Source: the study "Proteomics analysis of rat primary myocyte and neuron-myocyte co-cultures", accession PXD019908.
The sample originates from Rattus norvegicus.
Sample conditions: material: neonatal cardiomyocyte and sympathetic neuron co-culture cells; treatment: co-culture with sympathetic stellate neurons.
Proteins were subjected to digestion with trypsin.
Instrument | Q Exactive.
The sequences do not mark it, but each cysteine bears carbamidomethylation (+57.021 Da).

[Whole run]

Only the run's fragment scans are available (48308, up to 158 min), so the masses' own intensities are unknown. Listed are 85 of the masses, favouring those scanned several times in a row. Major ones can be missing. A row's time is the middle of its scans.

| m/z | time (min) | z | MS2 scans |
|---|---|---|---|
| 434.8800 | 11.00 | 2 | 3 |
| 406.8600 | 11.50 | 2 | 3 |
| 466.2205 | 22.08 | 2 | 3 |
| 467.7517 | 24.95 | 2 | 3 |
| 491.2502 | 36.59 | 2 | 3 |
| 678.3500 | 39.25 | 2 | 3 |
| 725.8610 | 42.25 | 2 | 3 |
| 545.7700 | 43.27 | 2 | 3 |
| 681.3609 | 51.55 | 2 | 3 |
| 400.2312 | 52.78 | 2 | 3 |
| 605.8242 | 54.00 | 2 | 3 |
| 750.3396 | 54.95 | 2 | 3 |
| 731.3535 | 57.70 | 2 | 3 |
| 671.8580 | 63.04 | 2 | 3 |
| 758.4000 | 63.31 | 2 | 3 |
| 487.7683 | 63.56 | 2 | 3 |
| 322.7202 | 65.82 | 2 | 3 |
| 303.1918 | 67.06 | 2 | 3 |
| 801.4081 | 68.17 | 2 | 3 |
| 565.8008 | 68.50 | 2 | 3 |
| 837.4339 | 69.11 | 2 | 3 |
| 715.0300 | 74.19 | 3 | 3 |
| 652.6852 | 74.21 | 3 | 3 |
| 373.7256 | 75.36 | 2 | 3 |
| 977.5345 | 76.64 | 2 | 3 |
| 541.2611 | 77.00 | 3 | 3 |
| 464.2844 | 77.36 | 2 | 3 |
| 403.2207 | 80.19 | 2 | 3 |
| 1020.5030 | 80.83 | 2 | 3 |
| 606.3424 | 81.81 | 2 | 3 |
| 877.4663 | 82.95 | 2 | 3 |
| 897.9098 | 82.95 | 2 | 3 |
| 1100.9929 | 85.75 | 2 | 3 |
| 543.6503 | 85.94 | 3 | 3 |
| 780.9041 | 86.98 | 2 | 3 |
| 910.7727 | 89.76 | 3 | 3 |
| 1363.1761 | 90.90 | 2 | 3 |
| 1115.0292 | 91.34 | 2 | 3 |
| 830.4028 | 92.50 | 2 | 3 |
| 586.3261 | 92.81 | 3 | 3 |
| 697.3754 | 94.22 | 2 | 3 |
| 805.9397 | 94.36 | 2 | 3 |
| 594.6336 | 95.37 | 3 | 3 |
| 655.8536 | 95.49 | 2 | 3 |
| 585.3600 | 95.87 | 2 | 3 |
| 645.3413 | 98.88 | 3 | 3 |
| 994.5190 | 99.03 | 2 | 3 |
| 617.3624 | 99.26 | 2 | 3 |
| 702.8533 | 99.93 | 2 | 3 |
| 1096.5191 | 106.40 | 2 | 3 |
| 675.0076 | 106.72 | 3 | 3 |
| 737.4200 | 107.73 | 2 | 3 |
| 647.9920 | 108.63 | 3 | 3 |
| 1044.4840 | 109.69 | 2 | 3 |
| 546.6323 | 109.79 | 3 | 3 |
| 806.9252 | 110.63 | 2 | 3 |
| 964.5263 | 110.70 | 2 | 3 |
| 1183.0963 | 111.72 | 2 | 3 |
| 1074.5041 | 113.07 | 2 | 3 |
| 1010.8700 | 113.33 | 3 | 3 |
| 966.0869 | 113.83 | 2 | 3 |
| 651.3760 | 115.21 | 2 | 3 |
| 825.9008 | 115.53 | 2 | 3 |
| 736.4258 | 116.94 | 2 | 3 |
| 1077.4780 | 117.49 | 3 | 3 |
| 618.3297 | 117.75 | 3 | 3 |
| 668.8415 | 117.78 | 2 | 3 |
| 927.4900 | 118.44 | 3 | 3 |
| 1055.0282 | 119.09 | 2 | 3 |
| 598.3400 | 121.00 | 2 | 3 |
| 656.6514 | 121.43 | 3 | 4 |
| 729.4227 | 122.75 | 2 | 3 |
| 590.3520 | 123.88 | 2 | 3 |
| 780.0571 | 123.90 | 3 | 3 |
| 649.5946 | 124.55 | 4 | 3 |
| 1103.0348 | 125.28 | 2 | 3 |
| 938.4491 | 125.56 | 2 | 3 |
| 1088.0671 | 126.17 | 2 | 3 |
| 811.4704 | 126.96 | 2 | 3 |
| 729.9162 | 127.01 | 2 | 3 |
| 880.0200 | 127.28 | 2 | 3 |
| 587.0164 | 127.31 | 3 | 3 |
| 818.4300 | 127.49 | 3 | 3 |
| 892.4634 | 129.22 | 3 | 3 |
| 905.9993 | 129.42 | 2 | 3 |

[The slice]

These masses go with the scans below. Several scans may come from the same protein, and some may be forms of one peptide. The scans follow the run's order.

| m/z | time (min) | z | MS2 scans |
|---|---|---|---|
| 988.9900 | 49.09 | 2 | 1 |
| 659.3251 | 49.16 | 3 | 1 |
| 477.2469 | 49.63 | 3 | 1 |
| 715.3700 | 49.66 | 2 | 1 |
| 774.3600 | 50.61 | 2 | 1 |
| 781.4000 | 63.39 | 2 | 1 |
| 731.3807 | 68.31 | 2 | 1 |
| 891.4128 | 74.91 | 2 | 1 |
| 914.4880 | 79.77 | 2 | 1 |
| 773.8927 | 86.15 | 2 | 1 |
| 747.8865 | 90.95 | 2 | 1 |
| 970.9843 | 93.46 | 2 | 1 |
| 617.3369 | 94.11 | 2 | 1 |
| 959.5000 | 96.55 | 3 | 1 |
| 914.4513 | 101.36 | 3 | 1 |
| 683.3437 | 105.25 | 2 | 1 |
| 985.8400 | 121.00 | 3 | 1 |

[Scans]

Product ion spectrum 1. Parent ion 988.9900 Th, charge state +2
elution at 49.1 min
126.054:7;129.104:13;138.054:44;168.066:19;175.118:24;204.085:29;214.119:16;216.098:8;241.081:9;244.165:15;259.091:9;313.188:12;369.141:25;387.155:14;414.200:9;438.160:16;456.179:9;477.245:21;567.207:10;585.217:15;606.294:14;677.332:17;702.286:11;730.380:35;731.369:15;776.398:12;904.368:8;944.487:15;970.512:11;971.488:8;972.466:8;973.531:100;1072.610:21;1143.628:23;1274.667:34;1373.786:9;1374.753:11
Interpreted peaks: 216.098 = internal QS, 241.081 = b2-H2O, 244.165 = y2, 259.091 = b2, 313.188 = internal SKP, 369.141 = b3-H2O, 387.155 = b3, 456.179 = b4-H2O, 585.217 = b5-H2O, 702.286 = b6, 904.368 = b8, 973.531 = y9, 1072.610 = y10, 1143.628 = y11, 1274.667 = y12
Candidates, best first:
  EEQSEVMAVPTSQTSKPK at M+1	0.90
From: Titin (Ttn, A0A8I5ZU83)

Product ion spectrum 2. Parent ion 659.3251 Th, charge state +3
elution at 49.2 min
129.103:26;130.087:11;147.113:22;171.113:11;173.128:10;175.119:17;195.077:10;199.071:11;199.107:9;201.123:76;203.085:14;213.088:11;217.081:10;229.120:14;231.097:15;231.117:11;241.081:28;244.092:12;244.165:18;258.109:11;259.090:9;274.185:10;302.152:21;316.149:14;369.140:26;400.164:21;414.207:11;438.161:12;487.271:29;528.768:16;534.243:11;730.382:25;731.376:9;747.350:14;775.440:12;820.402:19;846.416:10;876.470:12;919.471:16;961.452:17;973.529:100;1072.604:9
Interpreted peaks: 129.103 = y1-H2O, 130.087 = y1-NH3, 147.113 = y1, 231.097 = a2, 241.081 = b2-H2O, 244.165 = y2, 259.090 = b2, 302.152 = internal VMA, 316.149 = internal SEV, 369.140 = b3-H2O, 487.271 = y9²⁺, 775.440 = y7, 876.470 = y8, 973.529 = y9, 1072.604 = y10
Candidates, best first:
  EEQSEVMAVPTSQTSKPK	0.90
From: Titin (Ttn, A0A8I5ZU83)
Probable second peptide in the scan: DIQDVNVEEEK, 2+, precursor 659.31. Ions: 229.120 = b2, 534.243 = y4, 747.350 = y6, 846.416 = y7, 961.452 = y8

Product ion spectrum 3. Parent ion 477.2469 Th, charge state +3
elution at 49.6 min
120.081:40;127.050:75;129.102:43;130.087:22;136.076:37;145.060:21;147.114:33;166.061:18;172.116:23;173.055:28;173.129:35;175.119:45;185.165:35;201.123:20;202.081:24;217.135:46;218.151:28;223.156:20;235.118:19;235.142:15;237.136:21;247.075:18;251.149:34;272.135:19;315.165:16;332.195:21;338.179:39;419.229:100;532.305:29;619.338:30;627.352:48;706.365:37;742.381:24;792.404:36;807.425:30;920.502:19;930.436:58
Interpreted peaks: 129.102 = y1-H2O, 130.087 = y1-NH3, 145.060 = a2, 147.114 = y1, 173.055 = b2, 201.123 = y2-NH3, 218.151 = y2, 315.165 = y3-NH3, 332.195 = y3, 419.229 = y4, 532.305 = y5, 619.338 = y6, 706.365 = y7, 807.425 = y8, 920.502 = y9
Candidates, best first:
  GDTVHLTSSISNAK	0.99
From: Titin (Ttn, A0A8I5ZU83)

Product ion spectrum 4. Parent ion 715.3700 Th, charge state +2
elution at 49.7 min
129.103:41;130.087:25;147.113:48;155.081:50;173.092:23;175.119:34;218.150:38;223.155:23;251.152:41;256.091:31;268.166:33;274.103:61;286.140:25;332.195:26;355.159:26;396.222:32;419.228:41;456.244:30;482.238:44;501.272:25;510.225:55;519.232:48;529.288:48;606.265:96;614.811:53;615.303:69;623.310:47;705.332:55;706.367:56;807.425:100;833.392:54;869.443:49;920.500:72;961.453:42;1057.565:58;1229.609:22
Same neutral mass as scan 3, in a different charge state and at about the same time. The peaks in common include that scan's y1, y2, y3, y4, y7, y8 and y9.
Interpreted peaks: 129.103 = y1-H2O, 130.087 = y1-NH3, 147.113 = y1, 218.150 = y2, 223.155 = internal HL-CO, 251.152 = internal HL, 256.091 = b3-H2O, 274.103 = b3, 332.195 = y3, 355.159 = b4-H2O, 419.228 = y4, 482.238 = a5, 510.225 = b5, 529.288 = y10²⁺, 623.310 = b6, 706.367 = y7, 807.425 = y8, 920.500 = y9, 1057.565 = y10
Candidates, best first:
  GDTVHLTSSISNAK	0.99
From: Titin (Ttn, A0A8I5ZU83)
Probable second peptide in the scan: AEPGLQQVSPSCR, 2+, precursor 714.85. Ions: 175.119 = y1, 519.232 = y4, 606.265 = y5, 705.332 = y6, 833.392 = y7, 961.453 = y8

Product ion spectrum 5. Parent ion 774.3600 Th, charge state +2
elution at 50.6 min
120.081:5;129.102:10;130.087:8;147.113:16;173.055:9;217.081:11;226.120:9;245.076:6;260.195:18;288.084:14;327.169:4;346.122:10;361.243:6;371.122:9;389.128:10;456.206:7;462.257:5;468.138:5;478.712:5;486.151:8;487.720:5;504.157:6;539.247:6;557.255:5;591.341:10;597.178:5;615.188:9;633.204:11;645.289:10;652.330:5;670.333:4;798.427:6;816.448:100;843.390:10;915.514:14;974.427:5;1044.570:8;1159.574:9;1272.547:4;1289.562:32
Interpreted peaks: 129.102 = y1-H2O, 130.087 = y1-NH3, 147.113 = y1, 173.055 = b2, 217.081 = internal DT, 226.120 = internal PQ, 245.076 = internal DE, 260.195 = y2, 288.084 = b3, 346.122 = internal TDE, 361.243 = y3, 371.122 = b4-H2O, 389.128 = b4, 456.206 = internal PQTE, 486.151 = b5-H2O, 504.157 = b5, 557.255 = internal PQTET, 591.341 = y5, 615.188 = b6-H2O, 633.204 = b6, 798.427 = y7-H2O, 816.448 = y7, 915.514 = y8, 1044.570 = y9, 1159.574 = y10
Candidates, best first:
  DGDTDEVPQTETLK	0.99
From: Titin (Ttn, A0A8I5ZU83)

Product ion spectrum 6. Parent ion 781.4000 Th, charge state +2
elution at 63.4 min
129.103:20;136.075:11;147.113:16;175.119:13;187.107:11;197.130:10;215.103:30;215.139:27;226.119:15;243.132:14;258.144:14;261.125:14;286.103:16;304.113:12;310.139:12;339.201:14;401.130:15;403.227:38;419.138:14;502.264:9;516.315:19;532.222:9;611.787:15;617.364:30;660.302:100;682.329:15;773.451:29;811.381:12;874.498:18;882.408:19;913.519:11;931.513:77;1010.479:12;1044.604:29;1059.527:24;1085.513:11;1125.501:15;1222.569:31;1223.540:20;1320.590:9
Interpreted peaks: 129.103 = y1-H2O, 147.113 = y1, 187.107 = a2, 215.103 = b2, 258.144 = y2-NH3, 286.103 = internal SSE-H2O, 304.113 = internal SSE, 403.227 = y4, 419.138 = internal DSSE, 516.315 = y5, 617.364 = y6, 773.451 = y8, 874.498 = y9, 913.519 = y10-H2O, 931.513 = y10, 1044.604 = y11
Candidates, best first:
  VDSSELGTGVTLGAQK	0.90
From: Titin (Ttn, A0A8I5ZU83)

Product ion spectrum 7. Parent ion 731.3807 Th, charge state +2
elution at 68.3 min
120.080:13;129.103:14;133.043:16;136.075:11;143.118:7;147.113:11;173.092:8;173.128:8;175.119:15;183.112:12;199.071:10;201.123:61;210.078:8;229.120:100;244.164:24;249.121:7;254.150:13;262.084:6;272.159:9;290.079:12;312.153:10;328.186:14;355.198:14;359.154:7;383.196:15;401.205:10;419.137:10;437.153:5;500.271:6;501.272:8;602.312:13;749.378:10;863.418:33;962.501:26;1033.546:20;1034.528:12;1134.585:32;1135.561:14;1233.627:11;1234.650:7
Interpreted peaks: 120.080 = Imm-F, 129.103 = y1-H2O, 147.113 = y1, 173.092 = internal TA, 201.123 = a2, 229.120 = b2, 244.164 = y2, 249.121 = internal FT, 254.150 = internal VTA-H2O, 272.159 = internal VTA, 328.186 = b3, 355.198 = y3-H2O, 359.154 = internal TQE, 401.205 = internal EVTA, 500.271 = b5, 501.272 = y4, 602.312 = y5, 749.378 = y6, 863.418 = y7, 962.501 = y8, 1033.546 = y9, 1134.585 = y10, 1233.627 = y11
Candidates, best first:
  VEVTAVNFTQEPK	0.99
From: Titin (Ttn, A0A8I5ZU83)

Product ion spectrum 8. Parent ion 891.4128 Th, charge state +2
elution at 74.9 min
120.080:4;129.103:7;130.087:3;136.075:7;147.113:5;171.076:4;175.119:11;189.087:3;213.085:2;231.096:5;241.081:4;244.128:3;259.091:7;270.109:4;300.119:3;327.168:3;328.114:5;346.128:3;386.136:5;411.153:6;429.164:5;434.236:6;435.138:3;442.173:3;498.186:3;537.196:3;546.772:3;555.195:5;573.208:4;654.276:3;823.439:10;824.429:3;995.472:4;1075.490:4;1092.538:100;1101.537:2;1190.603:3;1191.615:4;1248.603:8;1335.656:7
Interpreted peaks: 120.080 = Imm-F, 171.076 = internal ST-H2O, 175.119 = y1, 189.087 = internal ST, 231.096 = a2, 241.081 = b2-H2O, 244.128 = internal SGV, 259.091 = b2, 270.109 = internal PGD, 328.114 = b3-H2O, 346.128 = b3, 429.164 = b4-H2O, 434.236 = y4, 546.772 = y10²⁺, 573.208 = b6-H2O, 823.439 = y7, 995.472 = y9, 1075.490 = y10-NH3, 1092.538 = y10, 1191.615 = y11, 1248.603 = y12, 1335.656 = y13
Candidates, best first:
  EESTSGVPGDFLETSAR	0.99
From: Titin (Ttn, A0A8I5ZU83)

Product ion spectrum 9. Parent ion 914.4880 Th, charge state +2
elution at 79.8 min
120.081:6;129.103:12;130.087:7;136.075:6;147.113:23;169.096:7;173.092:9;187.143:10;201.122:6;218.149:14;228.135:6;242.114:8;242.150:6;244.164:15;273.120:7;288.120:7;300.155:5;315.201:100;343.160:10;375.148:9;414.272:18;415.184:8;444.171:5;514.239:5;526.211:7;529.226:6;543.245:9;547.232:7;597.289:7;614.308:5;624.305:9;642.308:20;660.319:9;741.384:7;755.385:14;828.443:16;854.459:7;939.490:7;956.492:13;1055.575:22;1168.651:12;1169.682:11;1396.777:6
Interpreted peaks: 129.103 = y1-H2O, 130.087 = y1-NH3, 147.113 = y1, 169.096 = internal PA, 173.092 = b2, 201.122 = y2-NH3, 218.149 = y2, 228.135 = internal VQ, 242.114 = b3-H2O, 288.120 = internal TAD, 300.155 = internal ADL, 315.201 = y3, 343.160 = b4-H2O, 375.148 = internal STAD, 414.272 = y4, 415.184 = internal GEEV, 444.171 = internal QGEE, 529.226 = b6-H2O, 547.232 = b6, 642.308 = b7-H2O, 660.319 = b7, 755.385 = b8-H2O, 828.443 = y8, 854.459 = b9-H2O, 939.490 = y9-NH3, 956.492 = y9, 1055.575 = y10, 1168.651 = y11, 1396.777 = y13
Candidates, best first:
  ATSTADLLVQGEEVVPAK	0.99
From: Titin (Ttn, A0A8I5ZU83)

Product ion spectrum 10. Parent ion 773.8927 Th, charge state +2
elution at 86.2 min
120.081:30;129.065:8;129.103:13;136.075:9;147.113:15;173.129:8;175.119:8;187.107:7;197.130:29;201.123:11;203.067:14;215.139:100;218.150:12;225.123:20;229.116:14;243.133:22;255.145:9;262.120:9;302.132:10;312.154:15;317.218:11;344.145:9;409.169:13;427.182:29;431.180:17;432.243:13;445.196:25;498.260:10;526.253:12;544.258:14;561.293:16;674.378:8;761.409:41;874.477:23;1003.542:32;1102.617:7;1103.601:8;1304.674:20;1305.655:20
Interpreted peaks: 129.103 = y1-H2O, 147.113 = y1, 201.123 = y2-NH3, 203.067 = internal SD, 215.139 = a2, 218.150 = y2, 225.123 = b2-H2O, 243.133 = b2, 312.154 = b3-H2O, 317.218 = y3, 344.145 = internal DVE, 427.182 = b4-H2O, 431.180 = internal SDVE, 432.243 = y4, 445.196 = b4, 526.253 = b5-H2O, 544.258 = b5, 561.293 = y5, 674.378 = y6, 761.409 = y7, 874.477 = y8, 1003.542 = y9, 1102.617 = y10, 1304.674 = y12
Candidates, best first:
  EISDVEISIEDVAK	0.99
From: Titin (Ttn, A0A8I5ZU83)

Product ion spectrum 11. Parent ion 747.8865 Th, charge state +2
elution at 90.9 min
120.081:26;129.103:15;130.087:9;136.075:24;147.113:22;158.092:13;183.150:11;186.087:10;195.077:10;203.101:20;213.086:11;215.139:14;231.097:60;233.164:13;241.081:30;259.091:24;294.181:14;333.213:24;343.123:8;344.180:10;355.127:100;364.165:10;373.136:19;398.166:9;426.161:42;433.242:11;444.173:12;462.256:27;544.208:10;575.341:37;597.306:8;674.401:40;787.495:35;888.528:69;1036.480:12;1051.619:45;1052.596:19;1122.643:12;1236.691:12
Interpreted peaks: 129.103 = y1-H2O, 130.087 = y1-NH3, 136.075 = Imm-Y, 147.113 = y1, 158.092 = internal NA-CO, 186.087 = internal NA, 215.139 = internal TL, 231.097 = a2, 241.081 = b2-H2O, 259.091 = b2, 333.213 = y3, 355.127 = b3-H2O, 373.136 = b3, 426.161 = b4-H2O, 444.173 = b4, 462.256 = y4, 575.341 = y5, 787.495 = y7, 1122.643 = y10, 1236.691 = y11
Candidates, best first:
  EENAYTLVIESVK	0.99
From: Titin (Ttn, A0A8I5ZU83)

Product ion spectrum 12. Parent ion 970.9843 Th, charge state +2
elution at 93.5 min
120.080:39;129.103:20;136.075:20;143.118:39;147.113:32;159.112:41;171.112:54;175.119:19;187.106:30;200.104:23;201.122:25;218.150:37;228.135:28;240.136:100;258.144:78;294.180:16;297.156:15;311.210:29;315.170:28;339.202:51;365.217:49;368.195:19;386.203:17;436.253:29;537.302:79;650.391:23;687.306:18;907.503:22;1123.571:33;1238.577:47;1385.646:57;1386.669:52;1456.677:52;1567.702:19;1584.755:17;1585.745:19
Interpreted peaks: 120.080 = Imm-F, 129.103 = y1-H2O, 143.118 = a2, 147.113 = y1, 159.112 = internal SV-CO, 171.112 = b2, 187.106 = internal SV, 200.104 = internal QA, 201.122 = y2-NH3, 218.150 = y2, 228.135 = internal VQ, 240.136 = b3-H2O, 258.144 = b3, 339.202 = b4-H2O, 365.217 = y3, 386.203 = internal SVQA, 436.253 = y4, 537.302 = y5, 650.391 = y6, 907.503 = y8, 1123.571 = y10, 1238.577 = y11, 1385.646 = y12, 1386.669 = b13-H2O, 1456.677 = y13, 1567.702 = y14-NH3, 1584.755 = y14
Candidates, best first:
  GLSVQAFDSEQEITAFAK	0.99
From: Titin (Ttn, A0A8I5ZU83)

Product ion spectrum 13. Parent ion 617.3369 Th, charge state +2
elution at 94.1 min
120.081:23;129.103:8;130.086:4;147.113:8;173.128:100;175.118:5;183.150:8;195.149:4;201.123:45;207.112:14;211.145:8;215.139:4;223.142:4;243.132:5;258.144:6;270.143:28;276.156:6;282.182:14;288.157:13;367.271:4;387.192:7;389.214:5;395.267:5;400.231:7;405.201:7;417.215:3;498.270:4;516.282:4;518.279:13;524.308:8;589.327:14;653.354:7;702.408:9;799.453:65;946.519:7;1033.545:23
Interpreted peaks: 120.081 = Imm-F, 129.103 = y1-H2O, 130.086 = y1-NH3, 147.113 = y1, 173.128 = a2, 183.150 = internal PL-CO, 201.123 = b2, 211.145 = internal PL, 215.139 = internal LE-CO, 243.132 = internal LE, 258.144 = y2-H2O, 270.143 = b3-H2O, 276.156 = y2, 282.182 = internal PLA, 288.157 = b3, 387.192 = y3-H2O, 395.267 = internal PLAL, 400.231 = y7²⁺, 405.201 = y3, 417.215 = b4-H2O, 518.279 = y4, 524.308 = internal PLALE, 589.327 = y5, 653.354 = internal PLALEE, 702.408 = y6, 799.453 = y7, 946.519 = y8, 1033.545 = y9
Candidates, best first:
  SLSFPLALEEK	0.99
From: Titin (Ttn, A0A8I5ZU83)

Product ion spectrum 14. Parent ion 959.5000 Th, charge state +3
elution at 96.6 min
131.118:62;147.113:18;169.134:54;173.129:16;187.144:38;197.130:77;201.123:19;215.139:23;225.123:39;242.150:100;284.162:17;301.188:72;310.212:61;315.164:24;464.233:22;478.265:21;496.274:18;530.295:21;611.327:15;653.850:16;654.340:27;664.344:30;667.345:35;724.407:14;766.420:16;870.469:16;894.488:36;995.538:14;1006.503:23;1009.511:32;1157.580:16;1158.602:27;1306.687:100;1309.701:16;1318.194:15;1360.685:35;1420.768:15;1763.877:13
Interpreted peaks: 147.113 = y1, 169.134 = internal PV-CO, 173.129 = internal SI-CO, 187.144 = internal TL-CO, 197.130 = internal PV, 201.123 = internal SI, 215.139 = internal TL, 225.123 = b2-NH3, 242.150 = b2, 284.162 = y3-NH3, 301.188 = y3, 310.212 = internal PVI, 530.295 = y5, 653.850 = y13²⁺, 667.345 = y6, 766.420 = y7, 870.469 = b8, 894.488 = y9, 1009.511 = y10, 1306.687 = y13, 1309.701 = b13-NH3, 1763.877 = y18
Candidates, best first:
  LQPVIMSTLQGTGELPSIDGAVHTQPGK at M+2	0.50
  LQPVIMSTLQ[+0.9840]GTGELPSIDGAVHTQPGK at M+1	0.40
The extra dalton could be deamidation or an isotope peak.
From: Titin (Ttn, A0A8I5ZU83)

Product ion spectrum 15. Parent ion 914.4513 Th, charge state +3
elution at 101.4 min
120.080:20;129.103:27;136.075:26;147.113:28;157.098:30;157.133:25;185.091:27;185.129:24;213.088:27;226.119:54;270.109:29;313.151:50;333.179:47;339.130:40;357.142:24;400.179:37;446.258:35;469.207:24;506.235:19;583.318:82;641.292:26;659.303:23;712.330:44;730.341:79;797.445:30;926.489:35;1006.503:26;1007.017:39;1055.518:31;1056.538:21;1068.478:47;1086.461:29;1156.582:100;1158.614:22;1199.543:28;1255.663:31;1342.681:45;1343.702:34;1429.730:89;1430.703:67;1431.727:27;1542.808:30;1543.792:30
Interpreted peaks: 129.103 = y1-H2O, 147.113 = y1, 157.098 = a2, 185.091 = b2, 213.088 = internal PD, 226.119 = internal PQ, 270.109 = internal PDG, 313.151 = b3, 333.179 = y3, 357.142 = internal PDGS, 400.179 = b4, 446.258 = y4, 469.207 = b5-H2O, 583.318 = y5, 641.292 = b7-H2O, 659.303 = b7, 712.330 = b8-H2O, 730.341 = b8, 797.445 = y7, 926.489 = y8, 1006.503 = y19²⁺, 1055.518 = y9, 1068.478 = b12-H2O, 1086.461 = b12, 1156.582 = y10, 1199.543 = b13, 1255.663 = y11, 1342.681 = y12, 1429.730 = y13, 1542.808 = y14
Candidates, best first:
  SPQSSTAAPDGSLLSSVTEETLHLGEK	0.99
From: Titin (Ttn, A0A8I5ZU83)

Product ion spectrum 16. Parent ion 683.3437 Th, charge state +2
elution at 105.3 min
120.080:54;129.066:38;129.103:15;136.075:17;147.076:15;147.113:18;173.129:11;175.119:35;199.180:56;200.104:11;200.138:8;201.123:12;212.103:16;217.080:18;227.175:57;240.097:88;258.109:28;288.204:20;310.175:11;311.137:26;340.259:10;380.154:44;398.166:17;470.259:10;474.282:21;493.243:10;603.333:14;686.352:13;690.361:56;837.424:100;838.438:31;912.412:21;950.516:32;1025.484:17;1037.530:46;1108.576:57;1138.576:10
Interpreted peaks: 120.080 = Imm-F, 173.129 = internal SL-CO, 175.119 = y1, 200.104 = internal QA, 201.123 = internal SL, 217.080 = internal SE, 240.097 = b2-H2O, 258.109 = b2, 288.204 = y2, 311.137 = b3-H2O, 398.166 = b4-H2O, 474.282 = y3, 603.333 = y4, 690.361 = y5, 837.424 = y6, 950.516 = y7, 1037.530 = y8, 1108.576 = y9
Candidates, best first:
  EQASLFSEWLR	0.99
From: Titin (Ttn, A0A8I5ZU83)

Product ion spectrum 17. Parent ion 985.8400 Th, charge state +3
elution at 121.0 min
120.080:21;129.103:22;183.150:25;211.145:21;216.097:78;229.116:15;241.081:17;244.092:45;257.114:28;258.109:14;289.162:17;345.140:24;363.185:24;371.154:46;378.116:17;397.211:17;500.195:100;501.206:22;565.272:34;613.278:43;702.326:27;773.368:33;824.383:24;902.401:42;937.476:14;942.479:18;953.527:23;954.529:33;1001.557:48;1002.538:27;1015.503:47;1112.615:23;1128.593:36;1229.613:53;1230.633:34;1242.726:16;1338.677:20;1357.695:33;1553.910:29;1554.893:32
Interpreted peaks: 129.103 = y1-H2O, 216.097 = b2, 258.109 = internal AEG, 289.162 = y5²⁺, 345.140 = b3, 363.185 = y3, 1001.557 = y9, 1112.615 = y10-NH3, 1242.726 = y11, 1553.910 = y14
Candidates, best first:
  SQEEAEGPLADLCPTILKPLVDTISEK at M+2	0.90
From: Titin (Ttn, A0A8I5ZU83)

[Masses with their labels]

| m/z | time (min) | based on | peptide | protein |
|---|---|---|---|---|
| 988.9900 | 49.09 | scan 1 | EEQSEVMAVPTSQTSKPK at M+1 | Ttn |
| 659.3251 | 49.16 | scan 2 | EEQSEVMAVPTSQTSKPK | Ttn |
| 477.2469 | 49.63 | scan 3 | GDTVHLTSSISNAK | Ttn |
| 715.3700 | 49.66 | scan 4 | GDTVHLTSSISNAK | Ttn |
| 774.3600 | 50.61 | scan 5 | DGDTDEVPQTETLK | Ttn |
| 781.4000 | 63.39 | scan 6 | VDSSELGTGVTLGAQK | Ttn |
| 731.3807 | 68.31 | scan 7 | VEVTAVNFTQEPK | Ttn |
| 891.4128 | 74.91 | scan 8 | EESTSGVPGDFLETSAR | Ttn |
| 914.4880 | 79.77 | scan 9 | ATSTADLLVQGEEVVPAK | Ttn |
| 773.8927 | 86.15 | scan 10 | EISDVEISIEDVAK | Ttn |
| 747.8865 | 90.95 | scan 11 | EENAYTLVIESVK | Ttn |
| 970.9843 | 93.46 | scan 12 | GLSVQAFDSEQEITAFAK | Ttn |
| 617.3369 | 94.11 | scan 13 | SLSFPLALEEK | Ttn |
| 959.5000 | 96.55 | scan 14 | LQPVIMSTLQGTGELPSIDGAVHTQPGK at M+2 (uncertain) | Ttn |
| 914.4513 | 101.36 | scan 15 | SPQSSTAAPDGSLLSSVTEETLHLGEK | Ttn |
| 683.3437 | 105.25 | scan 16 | EQASLFSEWLR | Ttn |
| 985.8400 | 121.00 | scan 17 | SQEEAEGPLADLCPTILKPLVDTISEK at M+2 | Ttn |

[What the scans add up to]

- Scans 1, 2, 3, 4, 5, 6, 7, 8, 9, 10, 11, 12, 13, 14, 15, 16 and 17: 15 peptides of Titin (Ttn, A0A8I5ZU83). These scans cover residues 185-202, 3466-3479, 3681-3715, 3732-3775, 3835-3861, 3939-3949, 3955-3972, 4022-4032, 4037-4049, 4158-4171, 4186-4226 and 4248-4260 of its 26931 residues.